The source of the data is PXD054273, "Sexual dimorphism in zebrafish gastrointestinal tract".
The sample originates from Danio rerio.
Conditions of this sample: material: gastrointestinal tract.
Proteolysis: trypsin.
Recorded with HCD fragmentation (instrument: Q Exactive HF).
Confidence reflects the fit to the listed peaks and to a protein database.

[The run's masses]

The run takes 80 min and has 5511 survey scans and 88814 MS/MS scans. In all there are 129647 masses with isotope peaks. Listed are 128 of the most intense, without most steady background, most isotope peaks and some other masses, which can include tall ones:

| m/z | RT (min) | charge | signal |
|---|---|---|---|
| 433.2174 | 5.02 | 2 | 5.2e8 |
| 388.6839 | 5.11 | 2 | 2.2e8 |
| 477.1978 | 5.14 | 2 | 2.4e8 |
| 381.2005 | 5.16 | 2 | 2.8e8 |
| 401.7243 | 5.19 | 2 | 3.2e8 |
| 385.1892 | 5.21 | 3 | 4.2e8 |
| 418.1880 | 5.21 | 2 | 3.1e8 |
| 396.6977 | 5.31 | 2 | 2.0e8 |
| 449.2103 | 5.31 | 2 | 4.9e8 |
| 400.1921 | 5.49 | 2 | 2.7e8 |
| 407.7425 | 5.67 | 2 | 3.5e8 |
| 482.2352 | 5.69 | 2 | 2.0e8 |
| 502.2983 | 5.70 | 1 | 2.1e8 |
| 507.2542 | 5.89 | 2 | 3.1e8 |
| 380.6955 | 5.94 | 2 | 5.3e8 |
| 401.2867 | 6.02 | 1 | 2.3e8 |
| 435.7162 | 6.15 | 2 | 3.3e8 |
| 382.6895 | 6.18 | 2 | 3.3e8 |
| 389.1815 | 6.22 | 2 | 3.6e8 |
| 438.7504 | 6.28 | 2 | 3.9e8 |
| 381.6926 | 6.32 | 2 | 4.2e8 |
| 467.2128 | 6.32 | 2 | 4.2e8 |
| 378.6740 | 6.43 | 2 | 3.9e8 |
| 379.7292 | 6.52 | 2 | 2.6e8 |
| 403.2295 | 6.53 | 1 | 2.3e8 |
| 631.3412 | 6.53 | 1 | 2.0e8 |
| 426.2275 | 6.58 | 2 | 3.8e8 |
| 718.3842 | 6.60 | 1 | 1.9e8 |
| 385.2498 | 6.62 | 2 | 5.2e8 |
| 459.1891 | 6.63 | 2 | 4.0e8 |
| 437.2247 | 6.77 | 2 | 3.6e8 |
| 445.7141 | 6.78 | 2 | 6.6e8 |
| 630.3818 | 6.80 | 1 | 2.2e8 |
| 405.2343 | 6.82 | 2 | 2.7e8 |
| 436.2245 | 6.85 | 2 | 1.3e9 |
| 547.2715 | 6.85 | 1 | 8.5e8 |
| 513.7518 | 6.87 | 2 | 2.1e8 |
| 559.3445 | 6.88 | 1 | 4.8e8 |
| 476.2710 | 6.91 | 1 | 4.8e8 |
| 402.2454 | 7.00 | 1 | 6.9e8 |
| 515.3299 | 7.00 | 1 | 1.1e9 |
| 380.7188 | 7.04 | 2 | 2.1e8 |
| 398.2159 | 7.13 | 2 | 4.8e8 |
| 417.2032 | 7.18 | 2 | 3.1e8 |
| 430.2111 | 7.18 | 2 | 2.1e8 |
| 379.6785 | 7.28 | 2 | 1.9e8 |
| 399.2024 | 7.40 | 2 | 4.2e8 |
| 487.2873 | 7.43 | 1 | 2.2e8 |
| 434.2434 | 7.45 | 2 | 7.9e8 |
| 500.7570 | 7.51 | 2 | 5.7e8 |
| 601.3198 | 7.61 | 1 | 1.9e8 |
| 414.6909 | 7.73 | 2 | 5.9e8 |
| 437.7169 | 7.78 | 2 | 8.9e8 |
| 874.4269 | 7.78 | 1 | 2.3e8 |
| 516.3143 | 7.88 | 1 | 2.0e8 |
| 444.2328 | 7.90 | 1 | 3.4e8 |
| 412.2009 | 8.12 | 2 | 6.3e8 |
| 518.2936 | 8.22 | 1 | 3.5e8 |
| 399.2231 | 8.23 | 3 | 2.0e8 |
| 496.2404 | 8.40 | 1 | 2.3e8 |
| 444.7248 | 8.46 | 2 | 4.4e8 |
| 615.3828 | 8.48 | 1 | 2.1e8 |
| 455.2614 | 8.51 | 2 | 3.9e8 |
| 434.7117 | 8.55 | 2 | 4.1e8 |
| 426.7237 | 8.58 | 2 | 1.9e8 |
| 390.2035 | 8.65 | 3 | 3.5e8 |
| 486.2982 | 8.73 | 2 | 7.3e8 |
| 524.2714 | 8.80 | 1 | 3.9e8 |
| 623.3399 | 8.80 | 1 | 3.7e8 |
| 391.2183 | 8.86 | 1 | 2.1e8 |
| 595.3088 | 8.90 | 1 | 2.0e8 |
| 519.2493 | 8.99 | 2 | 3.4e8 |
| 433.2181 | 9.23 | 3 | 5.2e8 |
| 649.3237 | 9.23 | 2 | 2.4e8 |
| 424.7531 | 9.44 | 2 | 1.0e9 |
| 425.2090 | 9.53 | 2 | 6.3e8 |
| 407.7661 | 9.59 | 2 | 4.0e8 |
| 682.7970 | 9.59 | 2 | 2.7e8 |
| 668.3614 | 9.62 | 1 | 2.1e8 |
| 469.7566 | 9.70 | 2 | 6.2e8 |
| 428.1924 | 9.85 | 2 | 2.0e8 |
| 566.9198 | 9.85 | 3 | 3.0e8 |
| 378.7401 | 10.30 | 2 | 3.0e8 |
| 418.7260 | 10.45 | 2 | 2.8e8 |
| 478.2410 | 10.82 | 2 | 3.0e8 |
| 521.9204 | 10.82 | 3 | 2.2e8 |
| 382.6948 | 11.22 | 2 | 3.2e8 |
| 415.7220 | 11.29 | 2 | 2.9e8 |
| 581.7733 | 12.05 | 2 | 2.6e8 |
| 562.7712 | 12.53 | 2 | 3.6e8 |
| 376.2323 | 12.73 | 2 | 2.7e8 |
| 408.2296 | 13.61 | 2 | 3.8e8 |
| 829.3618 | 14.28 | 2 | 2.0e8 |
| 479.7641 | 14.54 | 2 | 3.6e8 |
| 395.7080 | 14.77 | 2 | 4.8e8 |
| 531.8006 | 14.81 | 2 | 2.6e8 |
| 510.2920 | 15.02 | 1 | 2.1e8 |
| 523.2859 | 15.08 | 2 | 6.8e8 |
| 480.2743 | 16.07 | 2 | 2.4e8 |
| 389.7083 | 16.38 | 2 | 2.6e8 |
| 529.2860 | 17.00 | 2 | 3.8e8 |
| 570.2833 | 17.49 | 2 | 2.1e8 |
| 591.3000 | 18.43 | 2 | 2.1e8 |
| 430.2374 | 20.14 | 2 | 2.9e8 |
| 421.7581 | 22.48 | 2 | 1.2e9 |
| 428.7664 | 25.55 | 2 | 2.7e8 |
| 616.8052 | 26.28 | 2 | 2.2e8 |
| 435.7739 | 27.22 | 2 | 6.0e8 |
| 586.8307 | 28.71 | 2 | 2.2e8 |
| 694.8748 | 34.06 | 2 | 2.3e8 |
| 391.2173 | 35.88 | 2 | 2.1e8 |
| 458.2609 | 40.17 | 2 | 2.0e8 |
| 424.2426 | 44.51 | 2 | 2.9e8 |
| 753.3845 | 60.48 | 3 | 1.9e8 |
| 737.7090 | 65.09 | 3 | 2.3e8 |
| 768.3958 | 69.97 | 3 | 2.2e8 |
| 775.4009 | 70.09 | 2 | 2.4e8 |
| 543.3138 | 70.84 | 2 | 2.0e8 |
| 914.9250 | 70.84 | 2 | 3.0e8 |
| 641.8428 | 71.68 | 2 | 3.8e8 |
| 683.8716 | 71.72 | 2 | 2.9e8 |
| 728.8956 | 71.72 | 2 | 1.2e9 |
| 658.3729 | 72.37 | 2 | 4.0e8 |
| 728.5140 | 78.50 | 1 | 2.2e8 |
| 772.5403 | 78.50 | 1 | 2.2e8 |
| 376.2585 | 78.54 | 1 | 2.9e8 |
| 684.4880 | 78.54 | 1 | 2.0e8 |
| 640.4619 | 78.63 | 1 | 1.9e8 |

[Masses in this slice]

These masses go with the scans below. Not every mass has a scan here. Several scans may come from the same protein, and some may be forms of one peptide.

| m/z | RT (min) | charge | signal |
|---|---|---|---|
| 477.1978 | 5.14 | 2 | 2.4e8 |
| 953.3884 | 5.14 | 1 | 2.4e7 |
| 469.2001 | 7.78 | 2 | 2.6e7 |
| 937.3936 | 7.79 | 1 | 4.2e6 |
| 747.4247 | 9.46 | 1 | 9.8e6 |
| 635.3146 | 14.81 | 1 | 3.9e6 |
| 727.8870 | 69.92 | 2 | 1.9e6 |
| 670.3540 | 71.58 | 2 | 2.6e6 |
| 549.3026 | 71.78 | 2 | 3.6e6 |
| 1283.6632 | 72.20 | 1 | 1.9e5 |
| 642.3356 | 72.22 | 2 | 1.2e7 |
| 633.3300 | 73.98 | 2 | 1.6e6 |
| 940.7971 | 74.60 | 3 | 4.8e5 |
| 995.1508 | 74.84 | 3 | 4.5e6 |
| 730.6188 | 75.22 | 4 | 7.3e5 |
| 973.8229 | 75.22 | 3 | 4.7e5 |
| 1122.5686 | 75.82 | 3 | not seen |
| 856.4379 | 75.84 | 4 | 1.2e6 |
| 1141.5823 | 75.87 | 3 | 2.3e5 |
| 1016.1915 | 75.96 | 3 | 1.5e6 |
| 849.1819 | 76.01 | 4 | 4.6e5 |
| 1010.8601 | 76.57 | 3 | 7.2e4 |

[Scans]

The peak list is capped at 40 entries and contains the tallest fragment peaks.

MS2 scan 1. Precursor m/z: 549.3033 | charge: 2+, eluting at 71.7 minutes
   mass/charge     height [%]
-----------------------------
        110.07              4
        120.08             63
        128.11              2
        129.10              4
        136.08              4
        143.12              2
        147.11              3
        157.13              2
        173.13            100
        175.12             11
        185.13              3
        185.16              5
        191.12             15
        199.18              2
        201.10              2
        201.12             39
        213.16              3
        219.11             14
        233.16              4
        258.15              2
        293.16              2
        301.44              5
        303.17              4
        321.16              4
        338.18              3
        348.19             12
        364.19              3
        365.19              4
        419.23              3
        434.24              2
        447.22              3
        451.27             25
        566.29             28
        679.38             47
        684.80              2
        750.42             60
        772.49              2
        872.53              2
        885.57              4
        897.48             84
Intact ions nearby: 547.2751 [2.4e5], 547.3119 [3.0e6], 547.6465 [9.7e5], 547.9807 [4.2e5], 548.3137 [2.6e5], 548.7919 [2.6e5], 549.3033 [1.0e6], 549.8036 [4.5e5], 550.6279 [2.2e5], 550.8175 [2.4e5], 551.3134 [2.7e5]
Candidate sequences:
#1 SLFALDLYR | 0.99
Source protein: Leukocyte elastase inhibitor isoform X1 (serpinb1, A0AC58I2K6)
Ions assigned:
175.12	y1
338.18	y2
451.27	y3
566.29	y4
679.38	y5
750.42	y6
897.48	y7
201.12	b2
348.19	b3
419.23	b4
321.16	y2-NH3
434.24	y3-NH3
173.13	a2
157.13	internal-AL-CO
185.13	internal-AL
191.12	internal-FA-CO
219.11	internal-FA
447.22	internal-FALD
120.08	imm(F)
136.08	imm(Y)

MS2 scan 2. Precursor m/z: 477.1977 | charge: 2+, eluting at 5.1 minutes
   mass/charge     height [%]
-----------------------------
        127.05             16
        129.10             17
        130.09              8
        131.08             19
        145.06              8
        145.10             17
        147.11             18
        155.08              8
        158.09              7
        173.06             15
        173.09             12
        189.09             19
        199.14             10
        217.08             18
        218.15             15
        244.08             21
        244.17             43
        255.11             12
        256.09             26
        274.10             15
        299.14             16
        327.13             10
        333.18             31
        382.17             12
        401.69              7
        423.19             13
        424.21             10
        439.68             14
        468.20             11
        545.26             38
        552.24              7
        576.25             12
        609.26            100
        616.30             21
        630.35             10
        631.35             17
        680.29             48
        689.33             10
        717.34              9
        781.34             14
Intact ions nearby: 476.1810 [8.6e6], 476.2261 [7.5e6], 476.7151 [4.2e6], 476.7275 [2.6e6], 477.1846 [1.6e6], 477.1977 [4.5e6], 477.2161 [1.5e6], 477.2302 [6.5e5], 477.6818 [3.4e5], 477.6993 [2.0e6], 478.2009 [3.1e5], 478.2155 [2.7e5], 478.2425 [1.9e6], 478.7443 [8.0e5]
Candidate sequences:
#1 GDTAGEM[Oxidation]EK | 0.99
Source protein: Leukocyte elastase inhibitor isoform X1 (serpinb1, A0AC58I2K6)
Ions assigned:
147.11	y1
423.19	y3
552.24	y4
609.26	y5
680.29	y6
781.34	y7
173.06	b2
274.10	b3
129.10	y1-H2O
130.09	y1-NH3
545.26	y5-CH4SO
616.30	y6-CH4SO
717.34	y7-CH4SO
382.17	y7-H2O 2+
439.68	y8-H2O 2+
256.09	b3-H2O
327.13	b4-H2O
145.06	a2
145.10	internal-TA-CO
155.08	internal-TA-H2O
173.09	internal-TA
189.09	internal-DT-CO
217.08	internal-DT

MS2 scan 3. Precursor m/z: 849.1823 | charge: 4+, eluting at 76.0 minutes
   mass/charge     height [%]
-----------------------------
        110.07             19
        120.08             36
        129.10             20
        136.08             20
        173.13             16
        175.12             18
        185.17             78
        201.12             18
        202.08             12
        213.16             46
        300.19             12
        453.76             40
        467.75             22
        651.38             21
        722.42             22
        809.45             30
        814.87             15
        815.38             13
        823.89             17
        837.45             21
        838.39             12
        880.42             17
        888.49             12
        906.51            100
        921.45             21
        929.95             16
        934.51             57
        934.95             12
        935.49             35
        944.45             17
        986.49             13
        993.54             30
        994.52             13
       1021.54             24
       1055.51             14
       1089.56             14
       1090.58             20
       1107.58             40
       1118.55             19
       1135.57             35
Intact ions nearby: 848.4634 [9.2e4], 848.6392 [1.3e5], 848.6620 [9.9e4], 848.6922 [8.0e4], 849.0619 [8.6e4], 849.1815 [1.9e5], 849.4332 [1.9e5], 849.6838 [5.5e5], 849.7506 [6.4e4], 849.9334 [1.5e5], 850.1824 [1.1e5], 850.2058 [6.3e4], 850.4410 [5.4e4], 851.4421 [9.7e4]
Candidate sequences: unassigned

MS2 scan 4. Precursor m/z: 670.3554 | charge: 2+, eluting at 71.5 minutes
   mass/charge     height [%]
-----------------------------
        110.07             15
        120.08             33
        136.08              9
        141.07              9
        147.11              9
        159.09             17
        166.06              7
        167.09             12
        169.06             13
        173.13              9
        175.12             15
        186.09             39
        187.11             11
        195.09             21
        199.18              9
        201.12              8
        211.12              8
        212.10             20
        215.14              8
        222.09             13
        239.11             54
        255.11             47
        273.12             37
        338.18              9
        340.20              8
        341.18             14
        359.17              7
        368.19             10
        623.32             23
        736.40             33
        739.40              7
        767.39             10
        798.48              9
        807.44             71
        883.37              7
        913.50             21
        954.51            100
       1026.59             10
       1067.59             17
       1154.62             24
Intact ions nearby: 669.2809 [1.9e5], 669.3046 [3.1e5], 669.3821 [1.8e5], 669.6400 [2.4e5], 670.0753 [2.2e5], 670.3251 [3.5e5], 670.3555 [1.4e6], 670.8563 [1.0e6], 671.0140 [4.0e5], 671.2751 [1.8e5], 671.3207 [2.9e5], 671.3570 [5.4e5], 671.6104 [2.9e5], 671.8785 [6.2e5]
Candidate sequences:
#1 ANSLFALD[Carbamidomethyl]LYR | 0.75
Source protein: Leukocyte elastase inhibitor isoform X1 (serpinb1, A0AC58I2K6), if the peptide is right
Ions assigned:
175.12	y1
338.18	y2
623.32	y4
736.40	y5
807.44	y6
954.51	y7
1067.59	y8
1154.62	y9
186.09	b2
273.12	b3
169.06	b2-NH3
255.11	b3-H2O
368.19	b4-H2O
173.13	internal-SL-CO
201.12	internal-SL
120.08	imm(F)
136.08	imm(Y)

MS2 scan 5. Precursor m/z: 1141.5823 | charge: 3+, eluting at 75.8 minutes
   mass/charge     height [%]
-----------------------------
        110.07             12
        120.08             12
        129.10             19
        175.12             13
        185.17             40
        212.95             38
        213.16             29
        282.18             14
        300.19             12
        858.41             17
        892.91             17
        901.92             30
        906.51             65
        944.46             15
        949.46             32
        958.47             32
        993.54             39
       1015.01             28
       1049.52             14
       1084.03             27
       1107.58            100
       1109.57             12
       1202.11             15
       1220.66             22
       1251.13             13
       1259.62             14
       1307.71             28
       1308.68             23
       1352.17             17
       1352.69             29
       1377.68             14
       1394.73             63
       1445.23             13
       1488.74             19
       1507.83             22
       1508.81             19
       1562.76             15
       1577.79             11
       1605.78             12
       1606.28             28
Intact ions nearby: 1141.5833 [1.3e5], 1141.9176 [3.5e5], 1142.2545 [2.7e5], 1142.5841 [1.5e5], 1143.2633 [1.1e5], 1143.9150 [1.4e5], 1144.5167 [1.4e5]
Candidate sequences:
#1 VLSFSSVSDVH[Carbamidomethyl]SHFESLISSINSPSASYILR | 0.30
#2 VLSFSSVSDVHSH[Carbamidomethyl]FESLISSINSPSASYILR | 0.30
#3 VLSFSSVSDVHSHFE[Carbamidomethyl]SLISSINSPSASYILR | 0.10
Source protein: Leukocyte elastase inhibitor isoform X1 (serpinb1, A0AC58I2K6), if the peptide is right
Ions assigned (best match):
175.12	y1
906.51	y8
993.54	y9
1107.58	y10
1220.66	y11
1307.71	y12
1394.73	y13
1507.83	y14
1251.13	y22 2+
1308.68	y23 2+
1352.17	y24 2+
1445.23	y26 2+
1488.74	y27 2+
1605.78	y29 2+
213.16	b2
300.19	b3
858.41	b15 2+
901.92	b16 2+
958.47	b17 2+
1015.01	b18 2+
282.18	b3-H2O
892.91	b16-H2O 2+
949.46	b17-H2O 2+
1049.52	b19-H2O 2+
185.17	a2
110.07	imm(H)
120.08	imm(F)
1606.28	y29 2+ isotope

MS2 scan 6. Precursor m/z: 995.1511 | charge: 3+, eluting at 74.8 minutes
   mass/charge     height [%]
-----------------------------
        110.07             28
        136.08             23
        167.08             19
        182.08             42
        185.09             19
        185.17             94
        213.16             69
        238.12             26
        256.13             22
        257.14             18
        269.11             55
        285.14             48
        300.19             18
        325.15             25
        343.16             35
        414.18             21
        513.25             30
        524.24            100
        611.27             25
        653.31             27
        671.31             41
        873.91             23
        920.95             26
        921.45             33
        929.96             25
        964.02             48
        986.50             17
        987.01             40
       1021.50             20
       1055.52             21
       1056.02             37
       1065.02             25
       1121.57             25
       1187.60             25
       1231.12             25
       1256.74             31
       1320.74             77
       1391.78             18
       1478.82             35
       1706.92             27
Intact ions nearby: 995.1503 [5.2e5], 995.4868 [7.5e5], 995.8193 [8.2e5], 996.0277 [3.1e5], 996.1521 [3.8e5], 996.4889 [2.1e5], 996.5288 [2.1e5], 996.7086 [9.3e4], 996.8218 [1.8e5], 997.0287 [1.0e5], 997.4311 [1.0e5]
Candidate sequences:
#1 VLSFSSVSDVHSHFESLISSINSPSASY | 0.90
Source protein: Leukocyte elastase inhibitor isoform X1 (serpinb1, A0AC58I2K6)
Ions assigned:
182.08	y1
269.11	y2
524.24	y5
611.27	y6
213.16	b2
300.19	b3
929.96	b17 2+
986.50	b18 2+
920.95	b17-H2O 2+
185.17	a2
238.12	internal-PSA-H2O
256.13	internal-PSA
343.16	internal-SPSA
414.18	internal-HFE
110.07	imm(H)
136.08	imm(Y)
921.45	b17-H2O 2+ isotope

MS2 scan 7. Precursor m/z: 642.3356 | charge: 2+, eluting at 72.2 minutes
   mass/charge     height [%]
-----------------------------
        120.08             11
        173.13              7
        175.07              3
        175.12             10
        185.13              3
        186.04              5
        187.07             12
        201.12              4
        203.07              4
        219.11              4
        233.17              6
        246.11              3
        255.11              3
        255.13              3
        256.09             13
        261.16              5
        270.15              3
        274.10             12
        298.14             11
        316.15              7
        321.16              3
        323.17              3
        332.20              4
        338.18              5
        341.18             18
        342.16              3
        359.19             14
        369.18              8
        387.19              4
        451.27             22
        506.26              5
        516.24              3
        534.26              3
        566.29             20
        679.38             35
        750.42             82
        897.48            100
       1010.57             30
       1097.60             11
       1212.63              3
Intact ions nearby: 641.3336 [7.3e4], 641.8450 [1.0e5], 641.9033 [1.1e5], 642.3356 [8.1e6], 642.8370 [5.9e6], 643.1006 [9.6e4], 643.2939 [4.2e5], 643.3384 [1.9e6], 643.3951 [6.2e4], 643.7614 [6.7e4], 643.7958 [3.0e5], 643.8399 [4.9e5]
Against scan 1, this peptide measures about 186.06 Da heavier. The peaks in common include scan 1's y1, y2, y3, y4, y5, y6 and y7. Shifted by that mass: scan 1's b2 to 387.19 (b4 here), b3 to 534.26 (b5 here).
Candidate sequences:
#1 AN[Deamidated]SLFALDLYR | 0.99
Source protein: Leukocyte elastase inhibitor isoform X1 (serpinb1, A0AC58I2K6)
Ions assigned:
175.12	y1
338.18	y2
451.27	y3
566.29	y4
679.38	y5
750.42	y6
897.48	y7
1010.57	y8
1097.60	y9
1212.63	y10
187.07	b2
274.10	b3
387.19	b4
534.26	b5
321.16	y2-NH3
256.09	b3-H2O
369.18	b4-H2O
516.24	b5-H2O
246.11	a3
359.19	a4
506.26	a5
173.13	internal-SL-CO
175.07	internal-N[Deamidated]S-CO
185.13	internal-AL
201.12	internal-SL
203.07	internal-N[Deamidated]S
219.11	internal-FA
233.17	internal-LF-CO
261.16	internal-LF
298.14	internal-N[Deamidated]SL-H2O
316.15	internal-N[Deamidated]SL
332.20	internal-LFA
120.08	imm(F)

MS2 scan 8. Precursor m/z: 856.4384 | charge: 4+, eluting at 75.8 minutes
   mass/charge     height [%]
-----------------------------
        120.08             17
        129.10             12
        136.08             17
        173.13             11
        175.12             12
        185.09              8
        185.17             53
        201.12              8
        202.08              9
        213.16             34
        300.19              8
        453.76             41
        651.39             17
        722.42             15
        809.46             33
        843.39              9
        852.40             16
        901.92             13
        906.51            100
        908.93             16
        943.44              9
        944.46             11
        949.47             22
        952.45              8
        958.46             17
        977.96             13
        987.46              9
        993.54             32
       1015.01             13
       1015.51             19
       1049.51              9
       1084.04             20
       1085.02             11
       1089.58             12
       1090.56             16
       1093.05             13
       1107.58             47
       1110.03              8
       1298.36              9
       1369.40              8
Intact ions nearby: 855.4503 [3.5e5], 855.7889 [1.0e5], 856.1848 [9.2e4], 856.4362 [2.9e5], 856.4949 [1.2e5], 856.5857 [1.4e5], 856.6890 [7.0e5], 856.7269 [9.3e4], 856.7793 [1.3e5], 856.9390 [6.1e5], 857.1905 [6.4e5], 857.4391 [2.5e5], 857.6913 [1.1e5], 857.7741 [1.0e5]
Candidate sequences:
#1 VLSFSSVSDVHSH[Carbamidomethyl]FESLISSINSPSASYILR | 0.15
#2 VLSFSSVSDVH[Carbamidomethyl]SHFESLISSINSPSASYILR | 0.10
#3 VLSFSSVSD[Carbamidomethyl]VHSHFESLISSINSPSASYILR | 0.05
#4 VLSFSSVSDVHSHFE[Carbamidomethyl]SLISSINSPSASYILR | 0.05
Source protein: Leukocyte elastase inhibitor isoform X1 (serpinb1, A0AC58I2K6), if the peptide is right
Ions assigned (best match):
175.12	y1
651.39	y5
722.42	y6
809.46	y7
906.51	y8
453.76	y8 2+
993.54	y9
1107.58	y10
1089.58	y19 2+
213.16	b2
300.19	b3
901.92	b16 2+
958.46	b17 2+
1015.01	b18 2+
1090.56	y10-NH3
949.47	b17-H2O 2+
1049.51	b19-H2O 2+
185.17	a2
173.13	internal-LS-CO
185.09	internal-SP
201.12	internal-LS
202.08	internal-NS
120.08	imm(F)
136.08	imm(Y)
1015.51	b18 2+ isotope

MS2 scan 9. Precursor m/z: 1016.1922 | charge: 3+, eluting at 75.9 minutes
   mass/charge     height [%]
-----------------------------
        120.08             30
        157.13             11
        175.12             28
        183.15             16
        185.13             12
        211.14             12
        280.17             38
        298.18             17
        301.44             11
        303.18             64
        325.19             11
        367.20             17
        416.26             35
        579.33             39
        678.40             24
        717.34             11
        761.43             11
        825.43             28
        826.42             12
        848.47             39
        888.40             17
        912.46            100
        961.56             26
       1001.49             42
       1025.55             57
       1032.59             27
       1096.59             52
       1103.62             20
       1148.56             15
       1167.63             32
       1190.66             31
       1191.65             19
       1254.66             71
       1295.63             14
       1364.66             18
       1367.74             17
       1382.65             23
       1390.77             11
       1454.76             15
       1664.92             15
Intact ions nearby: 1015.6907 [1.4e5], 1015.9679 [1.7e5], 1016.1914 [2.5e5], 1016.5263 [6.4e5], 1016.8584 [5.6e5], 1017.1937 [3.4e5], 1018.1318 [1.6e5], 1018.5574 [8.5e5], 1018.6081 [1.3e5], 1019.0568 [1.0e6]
Candidate sequences:
#1 ALSASSAEGNIFFSPLSISAALSM[Oxidation]VYLGAR | 0.99
Source protein: Leukocyte elastase inhibitor isoform X1 (serpinb1, A0AC58I2K6)
Ions assigned:
175.12	y1
303.18	y3
416.26	y4
579.33	y5
678.40	y6
825.43	y7
912.46	y8
1025.55	y9
1096.59	y10
1167.63	y11
1254.66	y12
1367.74	y13
1664.92	y16
185.13	b2
717.34	b8
888.40	b10
1001.49	b11
1148.56	b12
1295.63	b13
1382.65	b14
761.43	y7-CH4SO
848.47	y8-CH4SO
961.56	y9-CH4SO
1032.59	y10-CH4SO
1190.66	y12-CH4SO
1390.77	y14-CH4SO
325.19	b4-H2O
1364.66	b14-H2O
157.13	a2
183.15	internal-PL-CO
211.14	internal-PL
280.17	internal-SPL-H2O
298.18	internal-SPL
120.08	imm(F)

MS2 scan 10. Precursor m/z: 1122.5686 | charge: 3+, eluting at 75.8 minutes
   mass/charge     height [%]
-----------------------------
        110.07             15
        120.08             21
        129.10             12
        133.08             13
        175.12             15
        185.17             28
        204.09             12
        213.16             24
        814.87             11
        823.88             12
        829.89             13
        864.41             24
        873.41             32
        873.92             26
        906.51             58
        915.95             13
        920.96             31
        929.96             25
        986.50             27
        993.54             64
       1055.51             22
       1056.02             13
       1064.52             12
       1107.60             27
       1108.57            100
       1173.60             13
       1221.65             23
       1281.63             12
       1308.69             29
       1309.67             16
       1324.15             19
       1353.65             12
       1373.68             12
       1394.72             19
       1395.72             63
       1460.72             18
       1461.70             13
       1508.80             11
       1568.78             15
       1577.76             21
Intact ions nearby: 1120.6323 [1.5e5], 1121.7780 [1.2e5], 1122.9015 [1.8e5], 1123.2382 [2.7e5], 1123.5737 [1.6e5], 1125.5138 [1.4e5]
Compared with scan 6, this peptide measures about 382.25 Da heavier. Shared peaks include that scan's b2, b17 2+ and b18 2+. Moved by the same mass: that scan's y5 to 906.51 (y8 here), y6 to 993.54 (y9 here).
Candidate sequences:
#1 VLSFSSVSDVHSHFESLISSINSPSASYILR | 0.90
Source protein: Leukocyte elastase inhibitor isoform X1 (serpinb1, A0AC58I2K6)
Ions assigned:
175.12	y1
906.51	y8
993.54	y9
1107.60	y10
1394.72	y13
213.16	b2
829.89	b15 2+
873.41	b16 2+
929.96	b17 2+
986.50	b18 2+
1568.78	y29-NH3 2+
864.41	b16-H2O 2+
920.96	b17-H2O 2+
1064.52	b20-H2O 2+
185.17	a2
110.07	imm(H)
120.08	imm(F)

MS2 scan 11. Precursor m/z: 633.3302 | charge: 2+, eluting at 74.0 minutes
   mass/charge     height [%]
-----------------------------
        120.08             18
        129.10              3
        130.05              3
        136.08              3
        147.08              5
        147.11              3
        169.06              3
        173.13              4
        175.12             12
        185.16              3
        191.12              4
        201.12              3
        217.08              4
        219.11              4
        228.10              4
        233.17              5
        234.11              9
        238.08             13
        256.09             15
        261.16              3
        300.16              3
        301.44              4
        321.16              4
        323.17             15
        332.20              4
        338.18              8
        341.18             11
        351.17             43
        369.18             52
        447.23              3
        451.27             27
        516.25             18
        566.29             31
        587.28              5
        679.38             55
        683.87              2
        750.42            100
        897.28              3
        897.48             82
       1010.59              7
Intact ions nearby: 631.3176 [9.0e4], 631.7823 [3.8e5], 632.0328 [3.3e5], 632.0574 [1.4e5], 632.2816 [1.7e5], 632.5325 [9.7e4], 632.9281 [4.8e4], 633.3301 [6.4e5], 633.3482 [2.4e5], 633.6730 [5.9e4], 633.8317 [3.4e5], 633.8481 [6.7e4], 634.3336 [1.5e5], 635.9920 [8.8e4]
Compared with scan 7, the neutral mass is about 18.01 Da lighter. The peaks in common include that scan's y1, y2, y3, y4, y5, y6 and y7. Shifted by that mass: scan 7's b2 to 169.06, b3 to 256.09, b4 to 369.18, b5 to 516.25.
Candidate sequences:
#1 AN[Ammonia-loss]SLFALDLYR | 0.70
Source protein: Leukocyte elastase inhibitor isoform X1 (serpinb1, A0AC58I2K6), if the peptide is right
Ions assigned:
175.12	y1
338.18	y2
451.27	y3
566.29	y4
679.38	y5
750.42	y6
897.48	y7
169.06	b2
256.09	b3
369.18	b4
516.25	b5
587.28	b6
321.16	y2-NH3
238.08	b3-H2O
351.17	b4-H2O
228.10	a3
341.18	a4
173.13	internal-SL-CO
191.12	internal-FA-CO
201.12	internal-SL
219.11	internal-FA
233.17	internal-LF-CO
261.16	internal-LF
300.16	internal-ALD
332.20	internal-LFA
447.23	internal-FALD
120.08	imm(F)
136.08	imm(Y)

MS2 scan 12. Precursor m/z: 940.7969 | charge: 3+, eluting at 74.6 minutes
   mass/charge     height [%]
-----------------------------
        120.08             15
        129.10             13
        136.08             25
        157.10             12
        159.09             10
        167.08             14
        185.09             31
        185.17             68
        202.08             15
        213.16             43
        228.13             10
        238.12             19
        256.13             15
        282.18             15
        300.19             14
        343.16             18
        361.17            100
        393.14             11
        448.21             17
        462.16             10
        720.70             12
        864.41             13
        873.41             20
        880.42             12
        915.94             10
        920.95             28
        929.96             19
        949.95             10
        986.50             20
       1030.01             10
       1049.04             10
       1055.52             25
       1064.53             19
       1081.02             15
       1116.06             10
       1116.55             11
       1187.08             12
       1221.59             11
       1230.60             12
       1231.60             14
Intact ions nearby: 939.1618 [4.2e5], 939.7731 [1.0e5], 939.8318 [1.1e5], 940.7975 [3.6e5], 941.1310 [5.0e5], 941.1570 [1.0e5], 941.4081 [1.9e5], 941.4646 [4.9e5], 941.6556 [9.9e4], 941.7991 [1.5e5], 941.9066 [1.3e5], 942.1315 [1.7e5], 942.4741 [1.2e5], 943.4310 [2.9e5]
Compared with scan 6, the neutral mass is about 163.06 Da lighter. The peaks in common include that scan's b2, b3, b17 2+ and b18 2+. Moved by the same mass: that scan's y5 to 361.17 (y4 here), y6 to 448.21 (y5 here).
Candidate sequences:
#1 VLSFSSVSDVHSHFESLISSINSPSAS | 0.90
Source protein: Leukocyte elastase inhibitor isoform X1 (serpinb1, A0AC58I2K6)
Ions assigned:
361.17	y4
448.21	y5
213.16	b2
300.19	b3
873.41	b16 2+
929.96	b17 2+
986.50	b18 2+
1030.01	b19 2+
1187.08	b22 2+
1230.60	b23 2+
343.16	y4-H2O
282.18	b3-H2O
864.41	b16-H2O 2+
920.95	b17-H2O 2+
1064.53	b20-H2O 2+
1221.59	b23-H2O 2+
185.17	a2
157.10	internal-SP-CO
167.08	internal-SP-H2O
185.09	internal-SP
202.08	internal-NS
228.13	internal-IN
238.12	internal-PSA-H2O
256.13	internal-PSA
120.08	imm(F)

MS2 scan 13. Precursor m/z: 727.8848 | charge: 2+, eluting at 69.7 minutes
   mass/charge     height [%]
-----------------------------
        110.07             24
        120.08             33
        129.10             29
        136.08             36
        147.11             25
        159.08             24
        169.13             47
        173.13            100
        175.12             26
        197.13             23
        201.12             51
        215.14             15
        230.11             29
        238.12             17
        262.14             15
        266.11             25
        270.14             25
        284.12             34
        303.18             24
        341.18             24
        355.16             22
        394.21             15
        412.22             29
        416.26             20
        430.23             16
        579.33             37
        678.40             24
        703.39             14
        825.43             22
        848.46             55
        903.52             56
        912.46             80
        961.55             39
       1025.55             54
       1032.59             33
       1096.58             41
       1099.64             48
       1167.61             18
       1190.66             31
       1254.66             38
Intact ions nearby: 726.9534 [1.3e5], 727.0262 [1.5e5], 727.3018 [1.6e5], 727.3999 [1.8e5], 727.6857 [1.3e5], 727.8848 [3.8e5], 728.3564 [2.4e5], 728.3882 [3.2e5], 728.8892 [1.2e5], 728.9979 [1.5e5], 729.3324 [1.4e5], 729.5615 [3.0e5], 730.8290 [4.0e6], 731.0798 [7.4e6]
Compared with scan 9, this peptide measures about 1591.80 Da lighter. The peaks in common include scan 9's y5, y6, y7, y8, y9, y10, y11 and y12.
Candidate sequences:
#1 SISAALSM[Oxidation]VYLGAR | 0.99
Source protein: Leukocyte elastase inhibitor isoform X1 (serpinb1, A0AC58I2K6)
Ions assigned:
175.12	y1
303.18	y3
416.26	y4
579.33	y5
678.40	y6
825.43	y7
912.46	y8
1025.55	y9
1096.58	y10
1167.61	y11
1254.66	y12
201.12	b2
430.23	b5
848.46	y8-CH4SO
961.55	y9-CH4SO
1032.59	y10-CH4SO
1190.66	y12-CH4SO
270.14	b3-H2O
341.18	b4-H2O
412.22	b5-H2O
173.13	a2
159.08	internal-SA
230.11	internal-SAA
136.08	imm(Y)

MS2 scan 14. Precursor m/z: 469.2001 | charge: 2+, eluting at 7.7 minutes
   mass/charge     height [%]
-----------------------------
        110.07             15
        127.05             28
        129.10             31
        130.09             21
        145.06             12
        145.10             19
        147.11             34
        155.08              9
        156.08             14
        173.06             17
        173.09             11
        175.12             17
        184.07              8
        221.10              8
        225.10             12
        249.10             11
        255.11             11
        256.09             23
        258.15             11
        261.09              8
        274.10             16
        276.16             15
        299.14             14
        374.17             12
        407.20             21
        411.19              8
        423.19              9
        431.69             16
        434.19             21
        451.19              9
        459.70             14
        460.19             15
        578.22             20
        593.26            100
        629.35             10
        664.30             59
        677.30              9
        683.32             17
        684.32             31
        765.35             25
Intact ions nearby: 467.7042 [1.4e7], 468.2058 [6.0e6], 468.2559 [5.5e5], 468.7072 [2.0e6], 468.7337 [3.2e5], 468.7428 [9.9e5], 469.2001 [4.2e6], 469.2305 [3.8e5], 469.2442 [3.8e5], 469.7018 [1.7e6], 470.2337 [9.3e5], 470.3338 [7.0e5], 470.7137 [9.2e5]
Compared with scan 2, the neutral mass is about 16.00 Da lighter. The peaks in common include that scan's b2, b3 and y1. Moved by the same mass: that scan's y3 to 407.20, y5 to 593.26, y6 to 664.30, y7 to 765.35.
Candidate sequences:
#1 GDTAGEMEK | 0.99
Source protein: Leukocyte elastase inhibitor isoform X1 (serpinb1, A0AC58I2K6)
Ions assigned:
147.11	y1
276.16	y2
407.20	y3
593.26	y5
664.30	y6
765.35	y7
173.06	b2
274.10	b3
129.10	y1-H2O
130.09	y1-NH3
258.15	y2-H2O
374.17	y7-H2O 2+
431.69	y8-H2O 2+
256.09	b3-H2O
145.06	a2
460.19	precursor-H2O 2+
145.10	internal-TA-CO
155.08	internal-TA-H2O
173.09	internal-TA
261.09	internal-EM

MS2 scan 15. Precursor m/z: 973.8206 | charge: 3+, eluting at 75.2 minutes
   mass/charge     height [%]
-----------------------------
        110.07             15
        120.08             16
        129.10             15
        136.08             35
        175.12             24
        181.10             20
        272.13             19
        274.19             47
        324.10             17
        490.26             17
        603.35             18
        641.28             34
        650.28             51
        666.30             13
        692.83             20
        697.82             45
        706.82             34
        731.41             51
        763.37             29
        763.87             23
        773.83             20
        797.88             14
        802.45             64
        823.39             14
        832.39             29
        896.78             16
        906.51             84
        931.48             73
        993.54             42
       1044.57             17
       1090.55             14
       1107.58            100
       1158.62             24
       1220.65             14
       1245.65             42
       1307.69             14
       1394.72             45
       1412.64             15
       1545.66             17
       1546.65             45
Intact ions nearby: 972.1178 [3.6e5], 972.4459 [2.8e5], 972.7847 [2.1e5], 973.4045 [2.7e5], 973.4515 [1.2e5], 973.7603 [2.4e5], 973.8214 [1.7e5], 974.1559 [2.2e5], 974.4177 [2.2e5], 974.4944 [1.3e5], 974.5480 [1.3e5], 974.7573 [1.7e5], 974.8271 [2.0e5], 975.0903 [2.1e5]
Relative to scan 10, this peptide measures about 446.24 Da lighter. Shared peaks include that scan's y1, y8, y9, y10 and y13. Moved by the same mass, divided by the ion's charge: that scan's b16 2+ to 650.28 (b12 2+ here), b17 2+ to 706.82 (b13 2+ here), b18 2+ to 763.37 (b14 2+ here).
Candidate sequences:
#1 SSVSDVHSHFESLISSINSPSASYILR | 0.90
Source protein: Leukocyte elastase inhibitor isoform X1 (serpinb1, A0AC58I2K6)
Ions assigned:
175.12	y1
906.51	y8
993.54	y9
1107.58	y10
1220.65	y11
1307.69	y12
1394.72	y13
650.28	b12 2+
1412.64	b13
706.82	b13 2+
763.37	b14 2+
1090.55	y10-NH3
802.45	y15-NH3 2+
641.28	b12-H2O 2+
697.82	b13-H2O 2+
797.88	b15-H2O 2+
272.13	internal-SPS
110.07	imm(H)
120.08	imm(F)
136.08	imm(Y)

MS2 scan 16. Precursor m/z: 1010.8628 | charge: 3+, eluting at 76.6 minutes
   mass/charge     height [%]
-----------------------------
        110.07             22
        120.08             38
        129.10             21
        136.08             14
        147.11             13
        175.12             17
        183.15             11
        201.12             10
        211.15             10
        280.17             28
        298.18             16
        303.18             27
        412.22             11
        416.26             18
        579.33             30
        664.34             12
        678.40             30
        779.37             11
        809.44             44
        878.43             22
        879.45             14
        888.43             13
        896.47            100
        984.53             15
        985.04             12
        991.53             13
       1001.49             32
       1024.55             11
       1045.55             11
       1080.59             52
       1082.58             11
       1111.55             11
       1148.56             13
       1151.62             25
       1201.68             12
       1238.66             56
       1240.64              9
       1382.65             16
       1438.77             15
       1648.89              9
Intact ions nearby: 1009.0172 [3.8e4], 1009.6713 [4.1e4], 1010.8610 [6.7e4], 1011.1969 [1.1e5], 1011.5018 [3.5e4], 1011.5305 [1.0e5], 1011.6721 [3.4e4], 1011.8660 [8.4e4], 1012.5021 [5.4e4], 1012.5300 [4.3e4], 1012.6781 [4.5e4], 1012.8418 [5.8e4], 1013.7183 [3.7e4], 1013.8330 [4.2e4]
Against scan 9, the neutral mass is about 15.99 Da lighter. Shared peaks include scan 9's b11, b12, b14, y1, y3, y4, y5 and y6. Shifted by that mass: scan 9's y7 to 809.44, y8 to 896.47, y10 to 1080.59, y11 to 1151.62, y12 to 1238.66.
Candidate sequences:
#1 ALSASSAEGNIFFSPLSISAALSMVYLGAR | 0.90
Source protein: Leukocyte elastase inhibitor isoform X1 (serpinb1, A0AC58I2K6)
Ions assigned:
175.12	y1
303.18	y3
416.26	y4
579.33	y5
678.40	y6
809.44	y7
896.47	y8
1080.59	y10
1151.62	y11
1238.66	y12
1438.77	y14
1001.49	b11
1148.56	b12
1382.65	b14
412.22	b5-H2O
183.15	internal-PL-CO
201.12	internal-LS
211.15	internal-PL
280.17	internal-SPL-H2O
298.18	internal-SPL
120.08	imm(F)
136.08	imm(Y)

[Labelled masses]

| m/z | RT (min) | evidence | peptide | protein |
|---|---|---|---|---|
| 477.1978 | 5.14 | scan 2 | GDTAGEM[Oxidation]EK | serpinb1 |
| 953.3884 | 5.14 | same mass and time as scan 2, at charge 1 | GDTAGEM[Oxidation]EK | serpinb1 |
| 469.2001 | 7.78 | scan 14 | GDTAGEMEK | serpinb1 |
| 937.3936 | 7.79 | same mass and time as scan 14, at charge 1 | GDTAGEMEK | serpinb1 |
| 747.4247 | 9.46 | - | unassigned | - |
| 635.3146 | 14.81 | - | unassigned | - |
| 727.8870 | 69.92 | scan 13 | SISAALSM[Oxidation]VYLGAR | serpinb1 |
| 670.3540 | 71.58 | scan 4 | ANSLFALD[Carbamidomethyl]LYR (uncertain) | serpinb1, if the peptide is right |
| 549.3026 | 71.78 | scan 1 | SLFALDLYR | serpinb1 |
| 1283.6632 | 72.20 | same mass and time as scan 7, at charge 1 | AN[Deamidated]SLFALDLYR | serpinb1 |
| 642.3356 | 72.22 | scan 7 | AN[Deamidated]SLFALDLYR | serpinb1 |
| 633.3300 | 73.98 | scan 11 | AN[Ammonia-loss]SLFALDLYR (uncertain) | serpinb1, if the peptide is right |
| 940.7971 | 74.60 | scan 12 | VLSFSSVSDVHSHFESLISSINSPSAS | serpinb1 |
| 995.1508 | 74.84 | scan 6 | VLSFSSVSDVHSHFESLISSINSPSASY | serpinb1 |
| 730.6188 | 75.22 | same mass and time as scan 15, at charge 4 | SSVSDVHSHFESLISSINSPSASYILR | serpinb1 |
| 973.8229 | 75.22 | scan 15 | SSVSDVHSHFESLISSINSPSASYILR | serpinb1 |
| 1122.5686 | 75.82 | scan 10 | VLSFSSVSDVHSHFESLISSINSPSASYILR | serpinb1 |
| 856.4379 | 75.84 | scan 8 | VLSFSSVSDVHSH[Carbamidomethyl]FESLISSINSPSASYILR (only a guess) | serpinb1, if the peptide is right |
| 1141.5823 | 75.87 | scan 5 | VLSFSSVSDVH[Carbamidomethyl]SHFESLISSINSPSASYILR (only a guess) | serpinb1, if the peptide is right |
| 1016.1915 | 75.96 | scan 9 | ALSASSAEGNIFFSPLSISAALSM[Oxidation]VYLGAR | serpinb1 |
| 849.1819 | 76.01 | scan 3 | unassigned | - |
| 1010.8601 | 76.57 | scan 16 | ALSASSAEGNIFFSPLSISAALSMVYLGAR | serpinb1 |

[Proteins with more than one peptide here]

- Scans 1, 2, 6, 7, 9, 10, 12, 13, 14, 15 and 16: 9 peptides of Leukocyte elastase inhibitor isoform X1 (serpinb1, A0AC58I2K6). These scans cover residues 7-87 of its 380 residues. Scans 4, 5, 8 and 11 may belong here too.